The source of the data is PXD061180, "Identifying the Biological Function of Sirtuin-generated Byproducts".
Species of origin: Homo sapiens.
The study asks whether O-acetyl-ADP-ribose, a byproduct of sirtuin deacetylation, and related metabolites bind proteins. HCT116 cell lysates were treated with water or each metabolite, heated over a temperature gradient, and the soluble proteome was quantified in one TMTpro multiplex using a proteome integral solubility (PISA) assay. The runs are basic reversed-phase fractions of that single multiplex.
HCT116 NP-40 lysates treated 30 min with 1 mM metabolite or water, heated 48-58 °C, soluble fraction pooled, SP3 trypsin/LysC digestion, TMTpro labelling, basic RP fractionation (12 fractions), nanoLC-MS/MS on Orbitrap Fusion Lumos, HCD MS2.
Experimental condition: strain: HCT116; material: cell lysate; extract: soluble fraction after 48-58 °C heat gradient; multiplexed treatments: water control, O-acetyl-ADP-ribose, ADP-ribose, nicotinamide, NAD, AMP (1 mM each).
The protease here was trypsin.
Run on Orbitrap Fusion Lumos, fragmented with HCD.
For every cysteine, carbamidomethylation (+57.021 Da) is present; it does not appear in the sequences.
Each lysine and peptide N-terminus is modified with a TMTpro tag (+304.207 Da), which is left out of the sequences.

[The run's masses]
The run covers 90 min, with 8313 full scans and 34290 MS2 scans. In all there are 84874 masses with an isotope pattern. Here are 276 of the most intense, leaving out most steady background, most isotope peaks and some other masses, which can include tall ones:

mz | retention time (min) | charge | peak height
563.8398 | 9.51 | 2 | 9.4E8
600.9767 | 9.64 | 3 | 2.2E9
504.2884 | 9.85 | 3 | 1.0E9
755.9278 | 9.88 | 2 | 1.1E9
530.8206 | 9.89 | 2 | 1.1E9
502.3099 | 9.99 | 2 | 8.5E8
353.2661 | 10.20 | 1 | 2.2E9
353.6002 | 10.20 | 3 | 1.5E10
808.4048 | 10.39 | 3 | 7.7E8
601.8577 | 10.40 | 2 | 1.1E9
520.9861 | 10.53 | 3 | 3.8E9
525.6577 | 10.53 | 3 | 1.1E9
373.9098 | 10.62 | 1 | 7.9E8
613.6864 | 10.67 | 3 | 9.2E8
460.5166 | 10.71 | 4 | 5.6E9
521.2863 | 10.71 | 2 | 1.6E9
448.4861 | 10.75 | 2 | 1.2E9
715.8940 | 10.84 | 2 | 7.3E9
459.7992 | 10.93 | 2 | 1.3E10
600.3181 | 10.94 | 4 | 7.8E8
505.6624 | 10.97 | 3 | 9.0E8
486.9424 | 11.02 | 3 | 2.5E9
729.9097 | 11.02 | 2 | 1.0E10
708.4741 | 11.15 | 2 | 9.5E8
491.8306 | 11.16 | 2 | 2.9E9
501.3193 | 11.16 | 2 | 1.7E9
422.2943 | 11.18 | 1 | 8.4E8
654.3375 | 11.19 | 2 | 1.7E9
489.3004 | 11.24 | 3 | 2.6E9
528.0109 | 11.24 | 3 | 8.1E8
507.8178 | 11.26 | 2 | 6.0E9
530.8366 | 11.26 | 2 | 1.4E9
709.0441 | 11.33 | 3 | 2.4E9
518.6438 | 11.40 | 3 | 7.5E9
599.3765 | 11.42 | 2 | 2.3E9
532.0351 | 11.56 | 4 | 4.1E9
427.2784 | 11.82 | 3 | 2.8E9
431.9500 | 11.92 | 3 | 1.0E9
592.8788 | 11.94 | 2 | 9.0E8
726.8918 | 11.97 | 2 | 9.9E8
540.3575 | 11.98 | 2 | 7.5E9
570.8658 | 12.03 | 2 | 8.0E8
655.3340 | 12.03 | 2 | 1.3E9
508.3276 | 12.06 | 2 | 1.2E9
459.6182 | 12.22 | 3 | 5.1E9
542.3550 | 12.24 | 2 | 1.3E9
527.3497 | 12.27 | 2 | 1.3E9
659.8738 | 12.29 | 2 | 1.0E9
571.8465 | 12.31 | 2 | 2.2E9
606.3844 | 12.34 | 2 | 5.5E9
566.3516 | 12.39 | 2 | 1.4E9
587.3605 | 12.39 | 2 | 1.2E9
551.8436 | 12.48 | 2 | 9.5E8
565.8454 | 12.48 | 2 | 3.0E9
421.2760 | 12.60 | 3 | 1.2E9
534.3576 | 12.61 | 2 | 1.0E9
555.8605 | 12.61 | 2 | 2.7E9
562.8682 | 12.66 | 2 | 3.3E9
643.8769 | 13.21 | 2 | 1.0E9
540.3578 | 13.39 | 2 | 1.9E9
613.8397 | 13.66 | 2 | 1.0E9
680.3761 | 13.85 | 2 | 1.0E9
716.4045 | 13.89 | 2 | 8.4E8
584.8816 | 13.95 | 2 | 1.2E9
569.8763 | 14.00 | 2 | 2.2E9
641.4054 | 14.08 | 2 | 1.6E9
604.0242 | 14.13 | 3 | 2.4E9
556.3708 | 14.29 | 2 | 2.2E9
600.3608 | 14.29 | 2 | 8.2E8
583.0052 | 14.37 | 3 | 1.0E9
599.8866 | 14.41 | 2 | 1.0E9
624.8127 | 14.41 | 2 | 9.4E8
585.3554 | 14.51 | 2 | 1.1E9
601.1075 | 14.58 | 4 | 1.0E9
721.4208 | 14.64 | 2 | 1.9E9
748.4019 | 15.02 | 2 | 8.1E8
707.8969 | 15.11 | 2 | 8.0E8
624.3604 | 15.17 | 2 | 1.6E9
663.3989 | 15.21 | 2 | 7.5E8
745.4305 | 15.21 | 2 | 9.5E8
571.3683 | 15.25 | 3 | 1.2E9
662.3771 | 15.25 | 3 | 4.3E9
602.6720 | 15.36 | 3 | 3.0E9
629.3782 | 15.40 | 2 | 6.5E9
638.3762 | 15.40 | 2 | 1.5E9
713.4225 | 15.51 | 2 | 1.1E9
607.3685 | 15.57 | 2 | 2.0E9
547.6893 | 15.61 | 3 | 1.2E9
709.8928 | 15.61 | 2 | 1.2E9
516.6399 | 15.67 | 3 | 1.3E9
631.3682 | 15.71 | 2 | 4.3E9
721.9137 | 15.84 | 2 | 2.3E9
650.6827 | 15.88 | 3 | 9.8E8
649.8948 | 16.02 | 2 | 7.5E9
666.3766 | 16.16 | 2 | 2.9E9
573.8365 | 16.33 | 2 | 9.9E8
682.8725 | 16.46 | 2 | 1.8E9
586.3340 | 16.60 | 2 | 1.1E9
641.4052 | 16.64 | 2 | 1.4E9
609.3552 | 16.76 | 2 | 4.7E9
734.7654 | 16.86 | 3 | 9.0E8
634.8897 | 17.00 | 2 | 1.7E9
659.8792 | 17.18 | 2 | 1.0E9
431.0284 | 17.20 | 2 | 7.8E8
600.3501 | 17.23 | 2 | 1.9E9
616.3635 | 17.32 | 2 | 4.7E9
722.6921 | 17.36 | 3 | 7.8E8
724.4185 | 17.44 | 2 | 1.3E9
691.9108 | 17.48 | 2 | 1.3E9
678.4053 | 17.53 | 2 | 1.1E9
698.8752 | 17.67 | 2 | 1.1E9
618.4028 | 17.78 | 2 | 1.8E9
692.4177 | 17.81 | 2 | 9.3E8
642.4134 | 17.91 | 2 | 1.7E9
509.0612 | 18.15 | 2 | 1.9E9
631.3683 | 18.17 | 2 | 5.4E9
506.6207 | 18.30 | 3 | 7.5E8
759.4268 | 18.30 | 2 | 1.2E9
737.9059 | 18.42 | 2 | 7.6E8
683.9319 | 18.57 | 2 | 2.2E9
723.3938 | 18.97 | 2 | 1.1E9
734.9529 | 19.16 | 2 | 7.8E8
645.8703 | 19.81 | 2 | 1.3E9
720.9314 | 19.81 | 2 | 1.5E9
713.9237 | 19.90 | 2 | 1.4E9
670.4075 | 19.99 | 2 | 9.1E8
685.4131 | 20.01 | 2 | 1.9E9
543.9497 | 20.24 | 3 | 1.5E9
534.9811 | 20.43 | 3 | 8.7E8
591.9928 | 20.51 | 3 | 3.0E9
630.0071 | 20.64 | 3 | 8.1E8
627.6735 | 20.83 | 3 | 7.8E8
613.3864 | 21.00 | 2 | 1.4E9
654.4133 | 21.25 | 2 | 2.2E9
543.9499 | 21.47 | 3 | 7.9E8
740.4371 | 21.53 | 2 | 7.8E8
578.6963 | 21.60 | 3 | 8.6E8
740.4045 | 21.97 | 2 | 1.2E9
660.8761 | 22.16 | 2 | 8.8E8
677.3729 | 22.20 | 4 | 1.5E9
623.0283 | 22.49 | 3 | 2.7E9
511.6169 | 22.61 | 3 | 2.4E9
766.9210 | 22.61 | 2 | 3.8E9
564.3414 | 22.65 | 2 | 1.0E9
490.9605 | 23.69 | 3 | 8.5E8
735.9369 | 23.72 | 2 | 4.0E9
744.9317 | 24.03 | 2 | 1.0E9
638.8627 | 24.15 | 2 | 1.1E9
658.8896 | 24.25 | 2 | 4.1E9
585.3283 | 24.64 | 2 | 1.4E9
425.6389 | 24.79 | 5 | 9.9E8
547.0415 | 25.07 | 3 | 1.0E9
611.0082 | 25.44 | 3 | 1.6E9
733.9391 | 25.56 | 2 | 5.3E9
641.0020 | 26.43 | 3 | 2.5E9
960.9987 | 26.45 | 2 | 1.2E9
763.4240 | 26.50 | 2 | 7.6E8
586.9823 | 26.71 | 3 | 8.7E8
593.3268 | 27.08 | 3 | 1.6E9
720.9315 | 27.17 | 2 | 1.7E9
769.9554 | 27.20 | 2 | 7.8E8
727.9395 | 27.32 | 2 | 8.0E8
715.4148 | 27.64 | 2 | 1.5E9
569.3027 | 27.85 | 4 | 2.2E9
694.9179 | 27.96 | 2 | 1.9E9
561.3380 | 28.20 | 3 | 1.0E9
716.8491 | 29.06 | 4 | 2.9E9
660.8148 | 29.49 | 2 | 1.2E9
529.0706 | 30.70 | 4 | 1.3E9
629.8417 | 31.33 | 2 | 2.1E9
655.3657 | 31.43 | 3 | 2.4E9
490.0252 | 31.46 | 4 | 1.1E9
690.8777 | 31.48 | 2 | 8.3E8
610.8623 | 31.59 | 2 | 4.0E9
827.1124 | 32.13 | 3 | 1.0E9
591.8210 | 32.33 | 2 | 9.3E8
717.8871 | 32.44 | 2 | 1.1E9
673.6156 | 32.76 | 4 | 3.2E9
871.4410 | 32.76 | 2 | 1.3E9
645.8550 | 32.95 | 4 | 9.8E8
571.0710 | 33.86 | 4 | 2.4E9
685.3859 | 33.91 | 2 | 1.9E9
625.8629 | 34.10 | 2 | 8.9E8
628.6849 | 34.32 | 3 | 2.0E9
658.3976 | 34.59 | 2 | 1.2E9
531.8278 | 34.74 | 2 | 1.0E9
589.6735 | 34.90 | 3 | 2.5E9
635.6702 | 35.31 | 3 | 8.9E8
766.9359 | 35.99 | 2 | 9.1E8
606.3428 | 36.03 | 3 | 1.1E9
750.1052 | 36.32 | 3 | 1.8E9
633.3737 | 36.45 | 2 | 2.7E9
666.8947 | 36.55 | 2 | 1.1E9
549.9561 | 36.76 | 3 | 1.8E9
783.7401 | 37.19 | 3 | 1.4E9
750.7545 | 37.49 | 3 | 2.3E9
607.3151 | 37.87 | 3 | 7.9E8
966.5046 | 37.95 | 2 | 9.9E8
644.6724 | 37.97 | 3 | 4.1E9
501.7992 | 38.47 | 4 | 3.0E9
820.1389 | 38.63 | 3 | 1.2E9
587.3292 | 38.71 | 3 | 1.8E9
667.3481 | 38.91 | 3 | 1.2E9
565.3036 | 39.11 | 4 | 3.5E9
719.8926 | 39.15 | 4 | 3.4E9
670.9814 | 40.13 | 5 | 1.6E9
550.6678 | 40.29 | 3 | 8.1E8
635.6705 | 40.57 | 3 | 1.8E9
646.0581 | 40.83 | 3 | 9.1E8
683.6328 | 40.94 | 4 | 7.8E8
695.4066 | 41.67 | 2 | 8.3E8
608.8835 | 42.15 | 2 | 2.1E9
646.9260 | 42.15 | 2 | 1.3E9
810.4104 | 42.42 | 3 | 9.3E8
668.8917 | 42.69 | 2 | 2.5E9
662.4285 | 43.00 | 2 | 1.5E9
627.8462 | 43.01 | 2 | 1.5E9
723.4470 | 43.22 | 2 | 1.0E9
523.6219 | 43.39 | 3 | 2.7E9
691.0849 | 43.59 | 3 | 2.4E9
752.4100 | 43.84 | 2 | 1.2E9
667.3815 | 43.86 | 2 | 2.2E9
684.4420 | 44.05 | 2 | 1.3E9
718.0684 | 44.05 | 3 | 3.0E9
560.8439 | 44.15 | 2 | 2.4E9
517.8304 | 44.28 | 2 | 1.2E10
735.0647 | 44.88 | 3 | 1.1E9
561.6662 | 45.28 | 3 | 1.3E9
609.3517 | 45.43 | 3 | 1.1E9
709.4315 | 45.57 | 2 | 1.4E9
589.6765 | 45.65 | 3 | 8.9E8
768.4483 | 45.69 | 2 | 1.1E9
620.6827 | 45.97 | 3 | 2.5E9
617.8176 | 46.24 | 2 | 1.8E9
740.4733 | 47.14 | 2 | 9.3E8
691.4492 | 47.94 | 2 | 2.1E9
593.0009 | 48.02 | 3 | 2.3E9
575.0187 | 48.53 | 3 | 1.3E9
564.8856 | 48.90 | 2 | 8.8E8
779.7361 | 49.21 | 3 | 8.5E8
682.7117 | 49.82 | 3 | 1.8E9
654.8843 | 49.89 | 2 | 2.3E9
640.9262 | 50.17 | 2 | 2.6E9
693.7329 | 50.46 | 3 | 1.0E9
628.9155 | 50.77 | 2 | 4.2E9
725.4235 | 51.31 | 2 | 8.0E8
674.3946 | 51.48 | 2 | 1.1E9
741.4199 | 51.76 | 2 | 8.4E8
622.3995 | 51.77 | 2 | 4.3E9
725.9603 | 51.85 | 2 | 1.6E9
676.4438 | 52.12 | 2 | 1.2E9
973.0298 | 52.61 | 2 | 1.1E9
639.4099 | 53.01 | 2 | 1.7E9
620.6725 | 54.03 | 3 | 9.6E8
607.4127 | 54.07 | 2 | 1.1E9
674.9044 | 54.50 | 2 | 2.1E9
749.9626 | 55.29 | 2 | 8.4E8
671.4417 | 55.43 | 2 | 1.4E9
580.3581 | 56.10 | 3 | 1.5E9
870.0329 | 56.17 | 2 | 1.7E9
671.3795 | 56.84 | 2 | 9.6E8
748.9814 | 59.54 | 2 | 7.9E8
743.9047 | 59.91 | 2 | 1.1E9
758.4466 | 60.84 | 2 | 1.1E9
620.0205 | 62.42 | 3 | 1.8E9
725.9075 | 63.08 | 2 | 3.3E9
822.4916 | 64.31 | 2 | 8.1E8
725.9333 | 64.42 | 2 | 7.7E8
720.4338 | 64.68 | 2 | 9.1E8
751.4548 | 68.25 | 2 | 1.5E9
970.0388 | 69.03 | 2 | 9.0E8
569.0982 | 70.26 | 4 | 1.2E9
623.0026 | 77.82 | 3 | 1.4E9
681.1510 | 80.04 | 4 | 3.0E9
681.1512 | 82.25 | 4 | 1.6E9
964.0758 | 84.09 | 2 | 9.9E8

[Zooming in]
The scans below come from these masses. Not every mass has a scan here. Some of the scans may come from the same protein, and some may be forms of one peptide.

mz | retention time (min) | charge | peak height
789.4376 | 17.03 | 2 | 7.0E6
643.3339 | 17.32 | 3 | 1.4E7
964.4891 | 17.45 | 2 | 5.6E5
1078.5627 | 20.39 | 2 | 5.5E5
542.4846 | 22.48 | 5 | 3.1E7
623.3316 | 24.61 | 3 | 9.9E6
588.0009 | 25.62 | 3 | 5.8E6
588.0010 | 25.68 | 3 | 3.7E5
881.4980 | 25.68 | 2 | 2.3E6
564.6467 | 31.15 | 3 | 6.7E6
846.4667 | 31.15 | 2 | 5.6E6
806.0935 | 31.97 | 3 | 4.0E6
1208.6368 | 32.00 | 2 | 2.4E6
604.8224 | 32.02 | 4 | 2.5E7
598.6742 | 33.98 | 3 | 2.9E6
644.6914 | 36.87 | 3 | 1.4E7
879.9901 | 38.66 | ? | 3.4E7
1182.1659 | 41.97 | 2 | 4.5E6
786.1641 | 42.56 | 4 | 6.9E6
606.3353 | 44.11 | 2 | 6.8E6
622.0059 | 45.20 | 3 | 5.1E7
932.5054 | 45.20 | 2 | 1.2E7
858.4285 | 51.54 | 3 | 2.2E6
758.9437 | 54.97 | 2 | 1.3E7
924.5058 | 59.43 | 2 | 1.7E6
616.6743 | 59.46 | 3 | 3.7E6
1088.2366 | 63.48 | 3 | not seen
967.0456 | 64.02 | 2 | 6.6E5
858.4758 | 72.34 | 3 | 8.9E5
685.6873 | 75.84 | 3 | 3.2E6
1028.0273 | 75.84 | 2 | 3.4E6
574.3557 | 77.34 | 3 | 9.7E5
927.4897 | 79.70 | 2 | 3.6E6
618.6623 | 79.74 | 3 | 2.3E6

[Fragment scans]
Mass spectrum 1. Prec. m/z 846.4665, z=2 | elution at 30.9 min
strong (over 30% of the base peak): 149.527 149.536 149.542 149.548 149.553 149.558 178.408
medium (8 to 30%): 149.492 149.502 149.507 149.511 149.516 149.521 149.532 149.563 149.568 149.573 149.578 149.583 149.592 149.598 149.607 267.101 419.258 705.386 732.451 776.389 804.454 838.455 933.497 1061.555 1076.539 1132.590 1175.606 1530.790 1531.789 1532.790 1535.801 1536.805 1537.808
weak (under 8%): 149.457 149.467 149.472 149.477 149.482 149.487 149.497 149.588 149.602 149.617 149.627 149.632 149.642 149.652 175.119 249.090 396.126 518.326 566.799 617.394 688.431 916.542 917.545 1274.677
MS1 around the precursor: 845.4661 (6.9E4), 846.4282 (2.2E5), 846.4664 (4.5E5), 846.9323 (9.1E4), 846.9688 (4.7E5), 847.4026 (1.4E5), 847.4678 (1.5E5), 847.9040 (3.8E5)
Shortlist:
  NVVALDTEVASNR 90%
From: Low-density lipoprotein receptor (LDLR, P01130)
What each peak is:
m/z 175.119: y1
m/z 776.389: y7
m/z 419.258: b1
m/z 518.326: b2
m/z 617.394: b3
m/z 688.431: b4
m/z 916.542: b6

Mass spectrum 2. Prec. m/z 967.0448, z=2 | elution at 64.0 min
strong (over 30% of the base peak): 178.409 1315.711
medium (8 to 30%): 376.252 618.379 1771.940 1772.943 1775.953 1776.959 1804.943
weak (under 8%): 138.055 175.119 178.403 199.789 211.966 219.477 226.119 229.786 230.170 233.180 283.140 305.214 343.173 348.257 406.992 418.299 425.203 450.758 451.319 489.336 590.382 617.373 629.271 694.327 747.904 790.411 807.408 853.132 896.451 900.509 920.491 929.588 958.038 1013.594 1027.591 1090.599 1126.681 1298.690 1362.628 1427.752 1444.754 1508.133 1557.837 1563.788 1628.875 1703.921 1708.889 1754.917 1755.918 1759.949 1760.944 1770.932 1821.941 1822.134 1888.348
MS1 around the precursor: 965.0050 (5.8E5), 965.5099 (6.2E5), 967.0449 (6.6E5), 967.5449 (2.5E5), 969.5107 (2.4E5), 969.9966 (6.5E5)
Shortlist:
  ALEPQGLLLYNGNAR 99%
From: Agrin (AGRN, O00468)
What each peak is:
m/z 175.119: y1
m/z 694.327: y6
m/z 807.408: y7
m/z 920.491: y8
m/z 1090.599: y10
m/z 1315.711: y12
m/z 1444.754: y13
m/z 1557.837: y14
m/z 376.252: b1
m/z 489.336: b2
m/z 618.379: b3
m/z 900.509: b6
m/z 1013.594: b7
m/z 1126.681: b8
m/z 343.173: y3-NH3
m/z 1298.690: y12-NH3
m/z 348.257: a1
m/z 590.382: a3
m/z 958.038: prec-H2O 2+
m/z 283.140: int. PQG
m/z 305.214: cleaved tag

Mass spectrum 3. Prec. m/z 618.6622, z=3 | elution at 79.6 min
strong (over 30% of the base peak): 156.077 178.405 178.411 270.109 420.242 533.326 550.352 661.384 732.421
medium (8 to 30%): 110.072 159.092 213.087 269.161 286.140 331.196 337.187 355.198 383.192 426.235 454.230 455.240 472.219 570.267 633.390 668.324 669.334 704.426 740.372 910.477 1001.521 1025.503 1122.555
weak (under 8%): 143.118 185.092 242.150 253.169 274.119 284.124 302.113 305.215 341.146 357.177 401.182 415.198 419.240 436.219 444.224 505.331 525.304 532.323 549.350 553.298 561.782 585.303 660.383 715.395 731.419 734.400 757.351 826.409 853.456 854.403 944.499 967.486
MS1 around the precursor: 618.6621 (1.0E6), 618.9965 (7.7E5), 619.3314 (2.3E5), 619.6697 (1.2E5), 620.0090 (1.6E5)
Shortlist:
  DIQAPDGLAVDWIH 99%
From: Low-density lipoprotein receptor (LDLR, P01130)
What each peak is:
m/z 156.077: y1
m/z 269.161: y2
m/z 455.240: y3
m/z 570.267: y4
m/z 669.334: y5
m/z 740.372: y6
m/z 853.456: y7
m/z 910.477: y8
m/z 1025.503: y9
m/z 1122.555: y10
m/z 561.782: y10 2+
m/z 420.242: b1
m/z 533.326: b2
m/z 661.384: b3
m/z 732.421: b4
m/z 944.499: b6
m/z 1001.521: b7
m/z 715.395: b4-NH3
m/z 505.331: a2
m/z 633.390: a3
m/z 704.426: a4
m/z 185.092: int. PD-CO
m/z 213.087: int. PD
m/z 242.150: int. IQ
m/z 270.109: int. PDG
m/z 274.119: int. DW-CO
m/z 284.124: int. APD
m/z 286.140: int. DGL
m/z 302.113: int. DW
m/z 341.146: int. APDG
m/z 357.177: int. DGLA
m/z 383.192: int. PDGL
m/z 401.182: int. VDW
m/z 415.198: int. DWI
m/z 454.230: int. PDGLA
m/z 472.219: int. AVDW
m/z 553.298: int. PDGLAV
m/z 110.072: imm(H)
m/z 159.092: imm(W)
m/z 305.215: cleaved tag

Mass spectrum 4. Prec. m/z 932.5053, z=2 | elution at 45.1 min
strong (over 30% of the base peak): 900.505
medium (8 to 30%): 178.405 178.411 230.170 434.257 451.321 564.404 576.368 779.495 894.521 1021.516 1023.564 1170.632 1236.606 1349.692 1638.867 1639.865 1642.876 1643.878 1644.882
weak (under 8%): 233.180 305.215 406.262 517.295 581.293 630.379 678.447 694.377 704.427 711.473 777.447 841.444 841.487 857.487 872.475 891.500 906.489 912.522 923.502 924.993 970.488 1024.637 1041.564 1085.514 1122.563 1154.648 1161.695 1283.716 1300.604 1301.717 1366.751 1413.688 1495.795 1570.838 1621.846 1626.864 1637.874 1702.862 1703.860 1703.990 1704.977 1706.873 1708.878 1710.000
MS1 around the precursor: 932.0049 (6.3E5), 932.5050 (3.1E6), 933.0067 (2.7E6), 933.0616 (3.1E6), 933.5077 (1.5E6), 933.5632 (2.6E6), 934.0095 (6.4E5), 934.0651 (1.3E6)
Shortlist:
  EM[Oxidation]IFEDTNLK 99%
From: Tyrosine-protein phosphatase non-receptor type 1 (PTPN1, P18031)
What each peak is:
m/z 451.321: y1
m/z 564.404: y2
m/z 678.447: y3
m/z 779.495: y4
m/z 894.521: y5
m/z 1023.564: y6
m/z 1170.632: y7
m/z 1283.716: y8
m/z 434.257: b1
m/z 581.293: b2
m/z 694.377: b3
m/z 841.444: b4
m/z 970.488: b5
m/z 1085.514: b6
m/z 1300.604: b8
m/z 1413.688: b9
m/z 1366.751: y9-CH4SO
m/z 517.295: b2-CH4SO
m/z 630.379: b3-CH4SO
m/z 777.447: b4-CH4SO
m/z 906.489: b5-CH4SO
m/z 1021.516: b6-CH4SO
m/z 1122.563: b7-CH4SO
m/z 1236.606: b8-CH4SO
m/z 1349.692: b9-CH4SO
m/z 406.262: a1
m/z 900.505: prec-CH4SO 2+
m/z 923.502: prec-H2O 2+
m/z 305.215: cleaved tag

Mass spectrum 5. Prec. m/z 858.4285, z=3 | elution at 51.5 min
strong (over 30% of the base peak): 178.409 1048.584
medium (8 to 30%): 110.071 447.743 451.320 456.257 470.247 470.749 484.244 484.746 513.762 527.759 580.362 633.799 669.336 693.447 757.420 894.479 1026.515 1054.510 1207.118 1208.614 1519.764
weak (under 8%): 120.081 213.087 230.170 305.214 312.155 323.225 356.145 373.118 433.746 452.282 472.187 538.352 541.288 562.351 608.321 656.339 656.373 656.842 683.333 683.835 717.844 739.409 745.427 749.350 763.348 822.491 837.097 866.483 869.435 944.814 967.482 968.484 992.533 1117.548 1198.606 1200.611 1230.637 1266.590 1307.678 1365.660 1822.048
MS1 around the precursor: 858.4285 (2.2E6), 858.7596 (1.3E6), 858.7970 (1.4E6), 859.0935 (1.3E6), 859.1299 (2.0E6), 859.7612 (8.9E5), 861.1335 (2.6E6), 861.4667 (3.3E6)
Shortlist:
  FGFTHCPDICPDELEK 99%
From: Protein SCO2 homolog, mitochondrial (SCO2, O43819)
What each peak is:
m/z 451.320: y1
m/z 580.362: y2
m/z 693.447: y3
m/z 822.491: y4
m/z 1307.678: y8
m/z 1519.764: y10
m/z 452.282: b1
m/z 656.373: b3
m/z 757.420: b4
m/z 894.479: b5
m/z 447.743: b5 2+
m/z 1054.510: b6
m/z 527.759: b6 2+
m/z 1266.590: b8
m/z 633.799: b8 2+
m/z 562.351: y2-H2O
m/z 739.409: b4-H2O
m/z 866.483: a5
m/z 1026.515: a6
m/z 373.118: int. CPD
m/z 110.071: imm(H)
m/z 120.081: imm(F)
m/z 305.214: cleaved tag

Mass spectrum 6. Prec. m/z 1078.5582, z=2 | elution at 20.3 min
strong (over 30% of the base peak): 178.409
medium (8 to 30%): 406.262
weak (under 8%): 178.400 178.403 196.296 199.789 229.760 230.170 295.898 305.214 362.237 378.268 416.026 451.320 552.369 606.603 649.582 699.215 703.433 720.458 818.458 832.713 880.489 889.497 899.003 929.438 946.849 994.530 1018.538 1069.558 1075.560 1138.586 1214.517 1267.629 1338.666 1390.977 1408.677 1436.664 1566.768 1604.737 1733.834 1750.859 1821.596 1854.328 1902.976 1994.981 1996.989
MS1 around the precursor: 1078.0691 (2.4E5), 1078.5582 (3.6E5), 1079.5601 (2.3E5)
Shortlist:
  TPSLDAEGSNCPATK 99%
From: Agrin (AGRN, O00468)
What each peak is:
m/z 451.320: y1
m/z 552.369: y2
m/z 720.458: y4
m/z 880.489: y5
m/z 994.530: y6
m/z 1138.586: y8
m/z 1267.629: y9
m/z 1338.666: y10
m/z 1566.768: y12
m/z 1750.859: y14
m/z 406.262: b1
m/z 703.433: b4
m/z 818.458: b5
m/z 889.497: b6
m/z 1018.538: b7
m/z 1075.560: b8
m/z 1436.664: b11
m/z 1733.834: y14-NH3
m/z 378.268: a1
m/z 1408.677: a11
m/z 1069.558: prec-H2O 2+
m/z 305.214: cleaved tag

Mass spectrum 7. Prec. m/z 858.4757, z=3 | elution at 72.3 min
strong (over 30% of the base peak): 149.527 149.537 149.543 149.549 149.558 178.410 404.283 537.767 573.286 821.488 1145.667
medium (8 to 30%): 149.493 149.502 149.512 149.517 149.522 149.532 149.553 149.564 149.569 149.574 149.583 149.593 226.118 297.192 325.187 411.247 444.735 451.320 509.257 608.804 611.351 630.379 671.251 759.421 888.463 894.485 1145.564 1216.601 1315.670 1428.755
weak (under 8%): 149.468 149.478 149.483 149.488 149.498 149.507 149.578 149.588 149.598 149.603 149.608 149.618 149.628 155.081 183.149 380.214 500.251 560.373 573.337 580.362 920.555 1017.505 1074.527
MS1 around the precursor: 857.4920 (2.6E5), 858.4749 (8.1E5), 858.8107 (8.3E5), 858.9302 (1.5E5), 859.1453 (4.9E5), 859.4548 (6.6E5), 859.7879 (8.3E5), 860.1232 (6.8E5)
Shortlist:
  VPEEEEGAAVLPGAVPLCK 99%
From: Ubiquitin carboxyl-terminal hydrolase MINDY-2 (MINDY2, Q8NBR6)
What each peak is:
m/z 451.320: y1
m/z 611.351: y2
m/z 821.488: y4
m/z 411.247: y4 2+
m/z 920.555: y5
m/z 1145.667: y8
m/z 573.337: y8 2+
m/z 404.283: b1
m/z 630.379: b3
m/z 759.421: b4
m/z 888.463: b5
m/z 1017.505: b6
m/z 1074.527: b7
m/z 1145.564: b8
m/z 1216.601: b9
m/z 1315.670: b10
m/z 1428.755: b11
m/z 226.118: int. PGA
m/z 325.187: int. PGAV
m/z 671.251: int. PEEEEG

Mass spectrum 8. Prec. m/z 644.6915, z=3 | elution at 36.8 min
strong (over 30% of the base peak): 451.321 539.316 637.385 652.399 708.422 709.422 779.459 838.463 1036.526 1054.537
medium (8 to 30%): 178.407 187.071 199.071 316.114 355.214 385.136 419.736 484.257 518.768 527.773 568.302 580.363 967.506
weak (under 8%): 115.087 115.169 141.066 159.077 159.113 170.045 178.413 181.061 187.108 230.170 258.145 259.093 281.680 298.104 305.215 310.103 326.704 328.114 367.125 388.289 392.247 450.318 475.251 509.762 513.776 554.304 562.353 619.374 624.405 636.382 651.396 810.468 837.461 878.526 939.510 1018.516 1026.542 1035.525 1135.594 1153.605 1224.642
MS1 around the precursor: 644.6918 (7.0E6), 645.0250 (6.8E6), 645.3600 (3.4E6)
Shortlist:
  SFIGEESVAAGEK 99%
From: Inositol monophosphatase 1 (IMPA1, P29218)
What each peak is:
m/z 451.321: y1
m/z 580.363: y2
m/z 637.385: y3
m/z 708.422: y4
m/z 779.459: y5
m/z 878.526: y6
m/z 392.247: b1
m/z 539.316: b2
m/z 652.399: b3
m/z 709.422: b4
m/z 838.463: b5
m/z 967.506: b6
m/z 1054.537: b7
m/z 1153.605: b8
m/z 1224.642: b9
m/z 562.353: y2-H2O
m/z 281.680: y2-H2O 2+
m/z 619.374: y3-H2O
m/z 1036.526: b7-H2O
m/z 1135.594: b8-H2O
m/z 624.405: a3
m/z 810.468: a5
m/z 939.510: a6
m/z 1026.542: a7
m/z 159.077: int. GE-CO
m/z 159.113: int. SV-CO
m/z 187.071: int. GE
m/z 187.108: int. SV
m/z 258.145: int. SVA
m/z 259.093: int. EE
m/z 298.104: int. GEE-H2O
m/z 316.114: int. GEE
m/z 305.215: cleaved tag

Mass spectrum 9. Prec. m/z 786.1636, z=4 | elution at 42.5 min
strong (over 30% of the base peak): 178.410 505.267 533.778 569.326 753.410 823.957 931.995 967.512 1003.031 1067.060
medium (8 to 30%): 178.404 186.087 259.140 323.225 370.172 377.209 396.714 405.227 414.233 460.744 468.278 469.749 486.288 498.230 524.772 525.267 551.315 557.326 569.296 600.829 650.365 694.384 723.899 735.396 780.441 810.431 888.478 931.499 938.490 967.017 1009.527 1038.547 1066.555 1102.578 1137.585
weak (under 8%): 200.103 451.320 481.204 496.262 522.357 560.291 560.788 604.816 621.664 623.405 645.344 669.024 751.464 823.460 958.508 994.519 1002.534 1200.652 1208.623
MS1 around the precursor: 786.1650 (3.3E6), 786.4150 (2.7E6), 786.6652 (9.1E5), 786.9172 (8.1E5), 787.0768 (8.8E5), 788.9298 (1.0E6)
Shortlist: unassigned

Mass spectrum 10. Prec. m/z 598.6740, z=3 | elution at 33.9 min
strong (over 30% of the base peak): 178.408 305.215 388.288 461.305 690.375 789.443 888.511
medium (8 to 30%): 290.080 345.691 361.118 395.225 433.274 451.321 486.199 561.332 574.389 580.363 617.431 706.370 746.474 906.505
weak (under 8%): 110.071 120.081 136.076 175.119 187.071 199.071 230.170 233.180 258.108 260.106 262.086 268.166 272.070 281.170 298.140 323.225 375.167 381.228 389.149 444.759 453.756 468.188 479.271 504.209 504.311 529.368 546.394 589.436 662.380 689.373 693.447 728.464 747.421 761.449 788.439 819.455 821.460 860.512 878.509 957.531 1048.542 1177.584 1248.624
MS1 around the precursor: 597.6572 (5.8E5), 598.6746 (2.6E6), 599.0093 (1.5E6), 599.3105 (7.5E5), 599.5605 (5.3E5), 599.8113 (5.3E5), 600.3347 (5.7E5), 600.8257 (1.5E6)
Shortlist: no confident match

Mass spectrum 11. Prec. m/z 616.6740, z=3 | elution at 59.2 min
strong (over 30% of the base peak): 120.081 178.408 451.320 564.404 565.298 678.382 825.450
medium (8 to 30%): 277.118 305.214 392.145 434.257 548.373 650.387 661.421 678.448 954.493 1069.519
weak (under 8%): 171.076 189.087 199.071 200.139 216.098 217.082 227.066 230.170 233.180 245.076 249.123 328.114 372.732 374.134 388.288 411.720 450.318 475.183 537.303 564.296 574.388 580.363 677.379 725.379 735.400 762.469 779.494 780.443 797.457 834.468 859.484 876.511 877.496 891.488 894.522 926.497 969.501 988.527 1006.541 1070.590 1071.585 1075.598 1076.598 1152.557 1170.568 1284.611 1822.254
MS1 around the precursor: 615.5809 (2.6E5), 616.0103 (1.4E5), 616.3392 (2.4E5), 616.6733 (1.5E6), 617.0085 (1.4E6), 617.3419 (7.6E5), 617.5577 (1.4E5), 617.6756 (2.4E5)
Relative to scan 4, this peptide measures about 16.00 Da lighter. The peaks in common include scan 4's b1, y1, y2, y3, y4 and y5. Moved by the same mass: that scan's b2 to 565.298, b3 to 678.382, b4 to 825.450, b5 to 954.493, b6 to 1069.519.
Shortlist:
  EMIFEDTNLK 99%
From: Tyrosine-protein phosphatase non-receptor type 1 (PTPN1, P18031)
What each peak is:
m/z 451.320: y1
m/z 564.404: y2
m/z 678.448: y3
m/z 779.494: y4
m/z 894.522: y5
m/z 434.257: b1
m/z 565.298: b2
m/z 678.382: b3
m/z 825.450: b4
m/z 954.493: b5
m/z 1069.519: b6
m/z 1170.568: b7
m/z 1284.611: b8
m/z 661.421: y3-NH3
m/z 762.469: y4-NH3
m/z 876.511: y5-H2O
m/z 877.496: y5-NH3
m/z 1006.541: y6-NH3
m/z 1152.557: b7-H2O
m/z 537.303: a2
m/z 650.387: a3
m/z 797.457: a4
m/z 926.497: a5
m/z 189.087: int. DT-CO
m/z 199.071: int. DT-H2O
m/z 216.098: int. TN
m/z 217.082: int. DT
m/z 227.066: int. ED-H2O
m/z 245.076: int. ED
m/z 249.123: int. FE-CO
m/z 277.118: int. FE
m/z 374.134: int. FED-H2O
m/z 392.145: int. FED
m/z 120.081: imm(F)
m/z 305.214: cleaved tag

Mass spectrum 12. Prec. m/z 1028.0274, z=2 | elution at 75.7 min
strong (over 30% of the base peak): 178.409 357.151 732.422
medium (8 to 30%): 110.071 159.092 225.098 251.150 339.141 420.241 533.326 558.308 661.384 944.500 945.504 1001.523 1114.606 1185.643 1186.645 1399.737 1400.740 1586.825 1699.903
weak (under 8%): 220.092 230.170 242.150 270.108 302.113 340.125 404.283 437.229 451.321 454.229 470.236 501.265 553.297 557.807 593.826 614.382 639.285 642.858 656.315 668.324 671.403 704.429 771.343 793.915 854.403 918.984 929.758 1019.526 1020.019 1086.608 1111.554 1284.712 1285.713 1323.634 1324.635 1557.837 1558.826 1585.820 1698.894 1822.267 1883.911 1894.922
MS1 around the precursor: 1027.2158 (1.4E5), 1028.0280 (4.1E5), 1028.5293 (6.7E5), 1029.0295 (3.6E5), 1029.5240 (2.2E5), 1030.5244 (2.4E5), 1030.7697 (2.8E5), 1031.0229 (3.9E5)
Compared with scan 3, the neutral mass is about 201.08 Da heavier. The peaks in common include that scan's b1, b2, b3, b4, b6 and b7. Shifted by that mass: that scan's y1 to 357.151 (y3 here), y2 to 470.236 (y4 here), y3 to 656.315 (y5 here), y4 to 771.343 (y6 here), y8 to 1111.554 (y10 here).
Shortlist:
  DIQAPDGLAVDWIHSN 99%
From: Low-density lipoprotein receptor (LDLR, P01130)
What each peak is:
m/z 220.092: y2
m/z 357.151: y3
m/z 470.236: y4
m/z 656.315: y5
m/z 771.343: y6
m/z 1111.554: y10
m/z 1323.634: y12
m/z 420.241: b1
m/z 533.326: b2
m/z 661.384: b3
m/z 732.422: b4
m/z 944.500: b6
m/z 1001.523: b7
m/z 1114.606: b8
m/z 1185.643: b9
m/z 1284.712: b10
m/z 1399.737: b11
m/z 1585.820: b12
m/z 1698.894: b13
m/z 339.141: y3-H2O
m/z 340.125: y3-NH3
m/z 639.285: y5-NH3
m/z 704.429: a4
m/z 1086.608: a8
m/z 225.098: int. HS
m/z 242.150: int. IQ
m/z 251.150: int. IH
m/z 270.108: int. PDG
m/z 302.113: int. DW
m/z 437.229: int. WIH
m/z 454.229: int. PDGLA
m/z 553.297: int. PDGLAV
m/z 110.071: imm(H)
m/z 159.092: imm(W)
m/z 945.504: b6 iso1
m/z 1186.645: b9 iso1
m/z 1285.713: b10 iso1
m/z 1324.635: y12 iso1
m/z 1400.740: b11 iso1
m/z 1586.825: b12 iso1

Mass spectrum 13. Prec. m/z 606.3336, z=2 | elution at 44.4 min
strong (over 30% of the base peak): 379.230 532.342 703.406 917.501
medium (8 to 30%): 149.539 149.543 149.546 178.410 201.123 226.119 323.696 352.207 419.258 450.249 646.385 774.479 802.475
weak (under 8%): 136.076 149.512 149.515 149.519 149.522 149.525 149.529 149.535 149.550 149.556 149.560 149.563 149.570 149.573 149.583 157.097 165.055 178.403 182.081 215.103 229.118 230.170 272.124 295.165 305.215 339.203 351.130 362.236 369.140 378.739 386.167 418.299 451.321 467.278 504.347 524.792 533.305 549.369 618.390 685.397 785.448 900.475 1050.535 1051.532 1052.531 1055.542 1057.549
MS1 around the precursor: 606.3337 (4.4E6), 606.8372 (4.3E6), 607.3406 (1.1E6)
Shortlist:
  GGLNGVDIY 99%
From: Low-density lipoprotein receptor (LDLR, P01130)
What each peak is:
m/z 182.081: y1
m/z 295.165: y2
m/z 362.236: b1
m/z 419.258: b2
m/z 532.342: b3
m/z 646.385: b4
m/z 703.406: b5
m/z 802.475: b6
m/z 917.501: b7
m/z 685.397: b5-H2O
m/z 785.448: b6-NH3
m/z 900.475: b7-NH3
m/z 504.347: a3
m/z 618.390: a4
m/z 774.479: a6
m/z 157.097: int. GV
m/z 201.123: int. DI-CO
m/z 215.103: int. VD
m/z 229.118: int. DI
m/z 272.124: int. GVD
m/z 386.167: int. NGVD
m/z 136.076: imm(Y)
m/z 305.215: cleaved tag

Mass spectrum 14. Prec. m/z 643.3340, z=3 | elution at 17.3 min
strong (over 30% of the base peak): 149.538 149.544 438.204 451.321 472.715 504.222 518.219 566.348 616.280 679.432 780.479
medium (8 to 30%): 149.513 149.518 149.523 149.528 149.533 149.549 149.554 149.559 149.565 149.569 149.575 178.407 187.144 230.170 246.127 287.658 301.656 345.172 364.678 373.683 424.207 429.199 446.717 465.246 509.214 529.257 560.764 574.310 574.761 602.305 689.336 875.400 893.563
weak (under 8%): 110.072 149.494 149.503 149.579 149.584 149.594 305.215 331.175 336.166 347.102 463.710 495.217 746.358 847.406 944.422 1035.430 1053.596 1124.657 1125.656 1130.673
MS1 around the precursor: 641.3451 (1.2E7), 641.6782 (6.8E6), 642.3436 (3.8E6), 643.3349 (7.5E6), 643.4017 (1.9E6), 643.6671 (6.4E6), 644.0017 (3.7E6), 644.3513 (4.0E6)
Shortlist:
  CHSGECITLDK 99%
From: Low-density lipoprotein receptor (LDLR, P01130)
What each peak is:
m/z 451.321: y1
m/z 566.348: y2
m/z 679.432: y3
m/z 780.479: y4
m/z 893.563: y5
m/z 1053.596: y6
m/z 465.246: b1
m/z 602.305: b2
m/z 301.656: b2 2+
m/z 689.336: b3
m/z 345.172: b3 2+
m/z 746.358: b4
m/z 373.683: b4 2+
m/z 875.400: b5
m/z 438.204: b5 2+
m/z 1035.430: b6
m/z 518.219: b6 2+
m/z 574.761: b7 2+
m/z 336.166: b3-H2O 2+
m/z 364.678: b4-H2O 2+
m/z 429.199: b5-H2O 2+
m/z 509.214: b6-H2O 2+
m/z 616.280: b8-H2O 2+
m/z 574.310: a2
m/z 847.406: a5
m/z 347.102: int. GEC
m/z 110.072: imm(H)
m/z 305.215: cleaved tag

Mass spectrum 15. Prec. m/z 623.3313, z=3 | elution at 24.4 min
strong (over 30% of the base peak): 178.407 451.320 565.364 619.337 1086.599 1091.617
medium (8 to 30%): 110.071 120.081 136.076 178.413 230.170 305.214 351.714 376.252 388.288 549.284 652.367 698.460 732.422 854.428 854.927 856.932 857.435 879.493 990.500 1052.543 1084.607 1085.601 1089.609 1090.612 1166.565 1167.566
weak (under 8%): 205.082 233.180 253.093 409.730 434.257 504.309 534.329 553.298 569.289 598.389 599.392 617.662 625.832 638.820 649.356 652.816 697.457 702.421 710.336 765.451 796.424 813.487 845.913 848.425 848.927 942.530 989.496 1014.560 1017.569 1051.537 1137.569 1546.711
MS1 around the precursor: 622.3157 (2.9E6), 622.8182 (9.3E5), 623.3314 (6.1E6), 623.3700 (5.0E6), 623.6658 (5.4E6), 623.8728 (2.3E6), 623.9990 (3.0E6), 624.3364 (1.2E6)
Shortlist:
  AQDLFGDDHNK 99%
From: Melanotransferrin (MELTF, P08582)
What each peak is:
m/z 451.320: y1
m/z 565.364: y2
m/z 702.421: y3
m/z 351.714: y3 2+
m/z 989.496: y6
m/z 376.252: b1
m/z 504.309: b2
m/z 619.337: b3
m/z 732.422: b4
m/z 879.493: b5
m/z 1051.537: b7
m/z 1166.565: b8
m/z 617.662: prec-NH3 3+
m/z 110.071: imm(H)
m/z 120.081: imm(F)
m/z 305.214: cleaved tag

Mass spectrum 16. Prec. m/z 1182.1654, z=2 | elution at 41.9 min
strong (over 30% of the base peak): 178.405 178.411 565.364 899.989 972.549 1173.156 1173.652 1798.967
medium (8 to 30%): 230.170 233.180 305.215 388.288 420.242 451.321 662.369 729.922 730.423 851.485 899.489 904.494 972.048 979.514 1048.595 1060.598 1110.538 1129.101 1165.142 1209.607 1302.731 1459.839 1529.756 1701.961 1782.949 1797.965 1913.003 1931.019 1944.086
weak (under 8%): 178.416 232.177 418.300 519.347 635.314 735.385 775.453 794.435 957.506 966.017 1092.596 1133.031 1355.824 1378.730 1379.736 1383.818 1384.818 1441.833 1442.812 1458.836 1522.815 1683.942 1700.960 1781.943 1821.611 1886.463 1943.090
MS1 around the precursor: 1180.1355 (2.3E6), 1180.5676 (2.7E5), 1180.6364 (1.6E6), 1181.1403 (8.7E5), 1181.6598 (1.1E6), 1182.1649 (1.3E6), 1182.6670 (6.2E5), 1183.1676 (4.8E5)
Shortlist:
  DLEIERPILGQNDNK isolated at M+1 99%
From: Protein NDRG3 (NDRG3, Q9UGV2)
What each peak is:
m/z 451.321: y1
m/z 565.364: y2
m/z 794.435: y4
m/z 979.514: y6
m/z 1092.596: y7
m/z 1302.731: y9
m/z 1458.836: y10
m/z 729.922: y10 2+
m/z 1700.960: y12
m/z 1943.090: y14
m/z 972.048: y14 2+
m/z 420.242: b1
m/z 662.369: b3
m/z 775.453: b4
m/z 904.494: b5
m/z 1060.598: b6
m/z 1383.818: b9
m/z 1797.965: b13
m/z 899.489: b13 2+
m/z 1683.942: y12-NH3
m/z 1355.824: a9
m/z 1173.156: prec-NH3 2+
m/z 305.215: cleaved tag
m/z 730.423: y10 2+ iso1
m/z 899.989: b13 2+ iso1
m/z 972.549: y14 2+ iso1
m/z 1173.652: prec-NH3 2+ iso1
m/z 1384.818: b9 iso1
m/z 1459.839: y10 iso1
m/z 1701.961: y12 iso1
m/z 1798.967: b13 iso1
m/z 1944.086: y14 iso1

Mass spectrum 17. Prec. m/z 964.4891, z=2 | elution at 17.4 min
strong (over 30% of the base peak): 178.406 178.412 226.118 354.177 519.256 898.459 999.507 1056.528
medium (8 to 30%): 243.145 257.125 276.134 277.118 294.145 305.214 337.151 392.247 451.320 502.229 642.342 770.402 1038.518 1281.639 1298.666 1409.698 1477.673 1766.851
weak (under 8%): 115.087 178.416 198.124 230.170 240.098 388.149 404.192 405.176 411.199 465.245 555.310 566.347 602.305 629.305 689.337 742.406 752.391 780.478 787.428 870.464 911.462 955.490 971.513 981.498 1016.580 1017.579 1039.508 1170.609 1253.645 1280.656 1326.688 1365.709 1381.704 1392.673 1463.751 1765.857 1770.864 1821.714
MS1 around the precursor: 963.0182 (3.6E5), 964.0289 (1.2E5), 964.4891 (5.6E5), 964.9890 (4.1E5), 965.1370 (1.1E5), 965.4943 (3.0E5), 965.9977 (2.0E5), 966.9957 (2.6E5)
Same neutral mass as scan 14, in a different charge state and at about the same time. Shared peaks include scan 14's b1, b2, b3, y1, y2 and y4.
Shortlist:
  CHSGECITLDK 55%
  something else 45%
From: Low-density lipoprotein receptor (LDLR, P01130), if the peptide is right
What each peak is:
m/z 451.320: y1
m/z 566.347: y2
m/z 780.478: y4
m/z 1326.688: y9
m/z 1463.751: y10
m/z 465.245: b1
m/z 602.305: b2
m/z 689.337: b3
m/z 1477.673: b10
m/z 955.490: prec-H2O 2+
m/z 305.214: cleaved tag

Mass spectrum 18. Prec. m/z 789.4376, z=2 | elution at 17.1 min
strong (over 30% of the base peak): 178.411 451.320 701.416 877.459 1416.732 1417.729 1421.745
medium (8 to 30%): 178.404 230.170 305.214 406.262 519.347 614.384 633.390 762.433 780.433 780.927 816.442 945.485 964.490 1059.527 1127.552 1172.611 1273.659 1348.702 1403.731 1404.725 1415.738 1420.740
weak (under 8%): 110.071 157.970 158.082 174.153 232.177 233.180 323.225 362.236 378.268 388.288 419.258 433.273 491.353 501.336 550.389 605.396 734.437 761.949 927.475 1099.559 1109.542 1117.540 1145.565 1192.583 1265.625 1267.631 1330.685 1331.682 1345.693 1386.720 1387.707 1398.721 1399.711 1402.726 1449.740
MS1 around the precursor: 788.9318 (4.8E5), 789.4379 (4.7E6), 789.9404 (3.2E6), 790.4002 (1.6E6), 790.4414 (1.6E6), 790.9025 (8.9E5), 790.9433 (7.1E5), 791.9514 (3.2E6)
Shortlist:
  TLNEDSYK 99%
From: 14-3-3 protein eta (YWHAH, Q04917) (or a close relative)
What each peak is:
m/z 451.320: y1
m/z 614.384: y2
m/z 701.416: y3
m/z 816.442: y4
m/z 945.485: y5
m/z 1059.527: y6
m/z 1172.611: y7
m/z 406.262: b1
m/z 519.347: b2
m/z 633.390: b3
m/z 762.433: b4
m/z 877.459: b5
m/z 964.490: b6
m/z 1127.552: b7
m/z 927.475: y5-H2O
m/z 501.336: b2-H2O
m/z 1109.542: b7-H2O
m/z 378.268: a1
m/z 491.353: a2
m/z 605.396: a3
m/z 734.437: a4
m/z 1099.559: a7
m/z 780.433: prec-H2O 2+
m/z 780.927: prec-NH3 2+
m/z 305.214: cleaved tag

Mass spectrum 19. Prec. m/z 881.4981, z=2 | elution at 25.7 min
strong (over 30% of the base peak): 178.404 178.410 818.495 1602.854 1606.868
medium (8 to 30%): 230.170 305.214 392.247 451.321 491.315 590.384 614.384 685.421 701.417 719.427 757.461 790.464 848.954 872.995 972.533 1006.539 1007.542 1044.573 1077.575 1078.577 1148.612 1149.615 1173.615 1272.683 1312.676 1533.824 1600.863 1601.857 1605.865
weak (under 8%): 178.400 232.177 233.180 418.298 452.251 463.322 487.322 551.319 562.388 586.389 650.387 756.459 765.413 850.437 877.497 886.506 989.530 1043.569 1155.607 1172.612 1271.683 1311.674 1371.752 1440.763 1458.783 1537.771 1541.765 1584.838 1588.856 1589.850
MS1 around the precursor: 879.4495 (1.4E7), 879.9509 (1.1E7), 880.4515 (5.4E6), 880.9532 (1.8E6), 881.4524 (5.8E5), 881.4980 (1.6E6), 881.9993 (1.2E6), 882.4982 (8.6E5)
Shortlist:
  SVVEASEAAYK 99%
From: 14-3-3 protein eta (YWHAH, Q04917)
What each peak is:
m/z 451.321: y1
m/z 614.384: y2
m/z 685.421: y3
m/z 756.459: y4
m/z 972.533: y6
m/z 1043.569: y7
m/z 1172.612: y8
m/z 1271.683: y9
m/z 392.247: b1
m/z 491.315: b2
m/z 590.384: b3
m/z 719.427: b4
m/z 790.464: b5
m/z 877.497: b6
m/z 1006.539: b7
m/z 1077.575: b8
m/z 1148.612: b9
m/z 1311.674: b10
m/z 701.417: b4-H2O
m/z 463.322: a2
m/z 562.388: a3
m/z 305.214: cleaved tag
m/z 1078.577: b8 iso1

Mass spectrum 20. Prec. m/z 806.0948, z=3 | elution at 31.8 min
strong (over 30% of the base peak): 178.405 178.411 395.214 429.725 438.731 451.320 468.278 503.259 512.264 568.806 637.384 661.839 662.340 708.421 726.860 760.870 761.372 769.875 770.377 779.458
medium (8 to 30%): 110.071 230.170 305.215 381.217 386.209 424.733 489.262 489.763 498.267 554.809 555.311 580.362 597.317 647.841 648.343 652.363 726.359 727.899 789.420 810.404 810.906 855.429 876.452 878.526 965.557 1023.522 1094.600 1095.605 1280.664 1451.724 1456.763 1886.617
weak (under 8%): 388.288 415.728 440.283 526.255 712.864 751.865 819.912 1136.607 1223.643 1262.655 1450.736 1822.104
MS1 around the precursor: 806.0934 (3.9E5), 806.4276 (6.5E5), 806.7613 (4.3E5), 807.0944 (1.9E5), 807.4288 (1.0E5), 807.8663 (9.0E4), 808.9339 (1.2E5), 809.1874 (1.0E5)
Against scan 8, the neutral mass is about 484.21 Da heavier. Shared peaks include that scan's y1, y2, y3, y4, y5 and y6. Moved by the same mass: that scan's b1 to 876.452 (b5 here), b2 to 1023.522 (b6 here), b3 to 1136.607 (b7 here), b6 to 1451.724 (b10 here).
Shortlist:
  YPSHSFIGEESVAAGEK 99%
From: Inositol monophosphatase 1 (IMPA1, P29218)
What each peak is:
m/z 451.320: y1
m/z 580.362: y2
m/z 637.384: y3
m/z 708.421: y4
m/z 779.458: y5
m/z 878.526: y6
m/z 965.557: y7
m/z 1094.600: y8
m/z 1223.643: y9
m/z 1280.664: y10
m/z 468.278: b1
m/z 652.363: b3
m/z 789.420: b4
m/z 395.214: b4 2+
m/z 876.452: b5
m/z 438.731: b5 2+
m/z 1023.522: b6
m/z 512.264: b6 2+
m/z 1136.607: b7
m/z 568.806: b7 2+
m/z 597.317: b8 2+
m/z 661.839: b9 2+
m/z 1451.724: b10
m/z 726.359: b10 2+
m/z 769.875: b11 2+
m/z 1262.655: y10-H2O
m/z 386.209: b4-H2O 2+
m/z 429.725: b5-H2O 2+
m/z 503.259: b6-H2O 2+
m/z 760.870: b11-H2O 2+
m/z 810.404: b12-H2O 2+
m/z 440.283: a1
m/z 110.071: imm(H)
m/z 305.215: cleaved tag
m/z 662.340: b9 2+ iso1
m/z 726.860: b10 2+ iso1
m/z 761.372: b11-H2O 2+ iso1
m/z 770.377: b11 2+ iso1
m/z 1095.605: y8 iso1

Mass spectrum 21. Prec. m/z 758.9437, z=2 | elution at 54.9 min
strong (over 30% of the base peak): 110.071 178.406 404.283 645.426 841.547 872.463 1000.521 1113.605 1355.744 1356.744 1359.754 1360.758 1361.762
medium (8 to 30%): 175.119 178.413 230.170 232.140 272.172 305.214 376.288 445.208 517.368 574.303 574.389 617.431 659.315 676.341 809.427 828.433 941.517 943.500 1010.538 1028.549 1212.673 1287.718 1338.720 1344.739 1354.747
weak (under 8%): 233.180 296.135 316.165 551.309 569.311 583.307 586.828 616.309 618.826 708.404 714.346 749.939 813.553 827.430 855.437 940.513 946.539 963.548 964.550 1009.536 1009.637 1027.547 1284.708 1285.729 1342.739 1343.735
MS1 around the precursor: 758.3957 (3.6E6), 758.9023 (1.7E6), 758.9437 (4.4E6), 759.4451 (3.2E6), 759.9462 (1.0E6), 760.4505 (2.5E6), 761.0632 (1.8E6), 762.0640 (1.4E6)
Shortlist:
  VLGAPVPAFEGR 99%
From: Agrin (AGRN, O00468)
What each peak is:
m/z 175.119: y1
m/z 232.140: y2
m/z 676.341: y6
m/z 872.463: y8
m/z 943.500: y9
m/z 1000.521: y10
m/z 1113.605: y11
m/z 404.283: b1
m/z 517.368: b2
m/z 574.389: b3
m/z 645.426: b4
m/z 841.547: b6
m/z 1009.637: b8
m/z 659.315: y6-NH3
m/z 855.437: y8-NH3
m/z 376.288: a1
m/z 617.431: a4
m/z 813.553: a6
m/z 749.939: prec-H2O 2+
m/z 316.165: int. PAF
m/z 445.208: int. PAFE
m/z 305.214: cleaved tag

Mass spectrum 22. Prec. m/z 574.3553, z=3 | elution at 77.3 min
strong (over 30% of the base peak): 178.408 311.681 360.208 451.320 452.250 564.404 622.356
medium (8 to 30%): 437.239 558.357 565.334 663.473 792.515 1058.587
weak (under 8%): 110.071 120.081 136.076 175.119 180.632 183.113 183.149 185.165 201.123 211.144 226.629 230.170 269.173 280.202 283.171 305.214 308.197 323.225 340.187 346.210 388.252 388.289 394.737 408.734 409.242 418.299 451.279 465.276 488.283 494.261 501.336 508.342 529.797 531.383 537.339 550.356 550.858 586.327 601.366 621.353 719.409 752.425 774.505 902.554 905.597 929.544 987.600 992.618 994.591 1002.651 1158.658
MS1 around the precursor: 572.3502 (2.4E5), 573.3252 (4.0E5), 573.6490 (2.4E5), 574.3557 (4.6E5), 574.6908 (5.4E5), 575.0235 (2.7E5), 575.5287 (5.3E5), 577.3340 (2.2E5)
Shortlist:
  M[Oxidation]LGPPLEVLK 99%
From: Serine/threonine-protein kinase greatwall (MASTL, Q96GX5)
What each peak is:
m/z 451.320: y1
m/z 564.404: y2
m/z 663.473: y3
m/z 792.515: y4
m/z 905.597: y5
m/z 1002.651: y6
m/z 550.356: y7 2+
m/z 452.250: b1
m/z 565.334: b2
m/z 622.356: b3
m/z 719.409: b4
m/z 929.544: b6
m/z 1058.587: b7
m/z 774.505: y4-H2O
m/z 388.252: y4-NH3 2+
m/z 501.336: b2-CH4SO
m/z 558.357: b3-CH4SO
m/z 994.591: b7-CH4SO
m/z 537.339: a2
m/z 183.149: int. PL-CO
m/z 211.144: int. PL
m/z 308.197: int. PPL
m/z 340.187: int. PLE
m/z 437.239: int. PPLE
m/z 305.214: cleaved tag
m/z 550.858: y7 2+ iso1

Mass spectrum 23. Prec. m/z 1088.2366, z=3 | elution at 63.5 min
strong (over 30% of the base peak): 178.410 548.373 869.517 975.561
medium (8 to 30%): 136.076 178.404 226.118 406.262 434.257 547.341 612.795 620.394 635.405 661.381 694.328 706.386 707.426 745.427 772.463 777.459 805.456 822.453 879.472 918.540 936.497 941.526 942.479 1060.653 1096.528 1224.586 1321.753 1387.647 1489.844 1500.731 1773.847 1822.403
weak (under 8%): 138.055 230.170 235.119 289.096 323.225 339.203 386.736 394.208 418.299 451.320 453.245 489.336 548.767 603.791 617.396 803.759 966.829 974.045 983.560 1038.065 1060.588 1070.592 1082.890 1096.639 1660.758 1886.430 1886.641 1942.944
Shortlist:
  TTLSN[Deamidated]GGCQYLCLPAPQINPHSPK 99%
From: Low-density lipoprotein receptor (LDLR, P01130)
What each peak is:
m/z 451.320: y1
m/z 548.373: y2
m/z 635.405: y3
m/z 772.463: y4
m/z 386.736: y4 2+
m/z 869.517: y5
m/z 983.560: y6
m/z 1096.639: y7
m/z 1321.753: y9
m/z 661.381: y9 2+
m/z 1489.844: y11
m/z 745.427: y11 2+
m/z 406.262: b1
m/z 620.394: b3
m/z 707.426: b4
m/z 822.453: b5
m/z 879.472: b6
m/z 936.497: b7
m/z 1096.528: b8
m/z 1224.586: b9
m/z 1387.647: b10
m/z 1500.731: b11
m/z 1660.758: b12
m/z 1773.847: b13
m/z 617.396: y3-H2O
m/z 226.118: int. PQ
m/z 235.119: int. PH
m/z 289.096: int. CQ
m/z 339.203: int. PQI
m/z 394.208: int. PAPQ
m/z 453.245: int. PQIN
m/z 136.076: imm(Y)

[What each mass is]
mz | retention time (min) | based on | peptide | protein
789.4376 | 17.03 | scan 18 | TLNEDSYK | YWHAH (or a close relative)
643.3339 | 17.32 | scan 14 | CHSGECITLDK | LDLR
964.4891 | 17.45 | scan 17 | CHSGECITLDK (uncertain) | LDLR, if the peptide is right
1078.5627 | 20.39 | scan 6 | TPSLDAEGSNCPATK | AGRN
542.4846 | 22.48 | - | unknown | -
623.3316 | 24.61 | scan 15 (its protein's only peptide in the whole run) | AQDLFGDDHNK | MELTF (rests on one peptide)
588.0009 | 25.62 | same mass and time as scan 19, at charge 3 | SVVEASEAAYK | YWHAH
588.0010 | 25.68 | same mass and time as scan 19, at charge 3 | SVVEASEAAYK | YWHAH
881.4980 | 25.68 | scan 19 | SVVEASEAAYK | YWHAH
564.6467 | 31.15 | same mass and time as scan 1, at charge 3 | NVVALDTEVASNR | LDLR
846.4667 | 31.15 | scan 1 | NVVALDTEVASNR | LDLR
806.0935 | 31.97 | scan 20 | YPSHSFIGEESVAAGEK | IMPA1
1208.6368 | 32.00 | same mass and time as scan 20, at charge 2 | YPSHSFIGEESVAAGEK | IMPA1
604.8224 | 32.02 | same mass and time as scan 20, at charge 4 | YPSHSFIGEESVAAGEK | IMPA1
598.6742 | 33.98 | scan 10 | unknown | -
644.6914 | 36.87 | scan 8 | SFIGEESVAAGEK | IMPA1
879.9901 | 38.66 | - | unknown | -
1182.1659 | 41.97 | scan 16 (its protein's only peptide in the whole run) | DLEIERPILGQNDNK isolated at M+1 | NDRG3 (rests on one peptide)
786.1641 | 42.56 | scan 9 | unknown | -
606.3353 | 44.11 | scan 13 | GGLNGVDIY | LDLR
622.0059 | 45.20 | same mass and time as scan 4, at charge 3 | EM[Oxidation]IFEDTNLK | PTPN1
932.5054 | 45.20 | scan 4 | EM[Oxidation]IFEDTNLK | PTPN1
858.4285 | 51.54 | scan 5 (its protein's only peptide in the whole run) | FGFTHCPDICPDELEK | SCO2 (rests on one peptide)
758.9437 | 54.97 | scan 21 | VLGAPVPAFEGR | AGRN
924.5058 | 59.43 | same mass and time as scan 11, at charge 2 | EMIFEDTNLK | PTPN1
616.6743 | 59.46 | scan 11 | EMIFEDTNLK | PTPN1
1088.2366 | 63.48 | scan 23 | TTLSN[Deamidated]GGCQYLCLPAPQINPHSPK | LDLR
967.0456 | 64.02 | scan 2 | ALEPQGLLLYNGNAR | AGRN
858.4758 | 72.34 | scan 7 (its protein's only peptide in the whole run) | VPEEEEGAAVLPGAVPLCK | MINDY2 (rests on one peptide)
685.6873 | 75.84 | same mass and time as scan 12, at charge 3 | DIQAPDGLAVDWIHSN | LDLR
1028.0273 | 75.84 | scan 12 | DIQAPDGLAVDWIHSN | LDLR
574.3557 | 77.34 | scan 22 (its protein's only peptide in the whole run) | M[Oxidation]LGPPLEVLK | MASTL (rests on one peptide)
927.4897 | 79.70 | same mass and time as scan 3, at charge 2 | DIQAPDGLAVDWIH | LDLR
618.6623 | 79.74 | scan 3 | DIQAPDGLAVDWIH | LDLR

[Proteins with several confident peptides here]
- Scans 1, 3, 12, 13, 14 and 23: 6 peptides of Low-density lipoprotein receptor (LDLR, P01130). These scans cover residues 284-294, 428-440, 472-487, 545-553 and 670-693 of its 860 residues. Scan 17 may belong here too.
- Scans 2, 6 and 21: 3 peptides of Agrin (AGRN, O00468). These scans cover residues 1118-1132, 1369-1380 and 1402-1416 of its 2068 residues.
- Scans 8 and 20: 2 peptides of Inositol monophosphatase 1 (IMPA1, P29218). These scans cover residues 62-78 of its 277 residues.
- Scans 18 and 19: 2 peptides of 14-3-3 protein eta (YWHAH, Q04917). These scans cover residues 145-155 and 210-217 of its 246 residues. 1 of the peptides could also come from a close relative.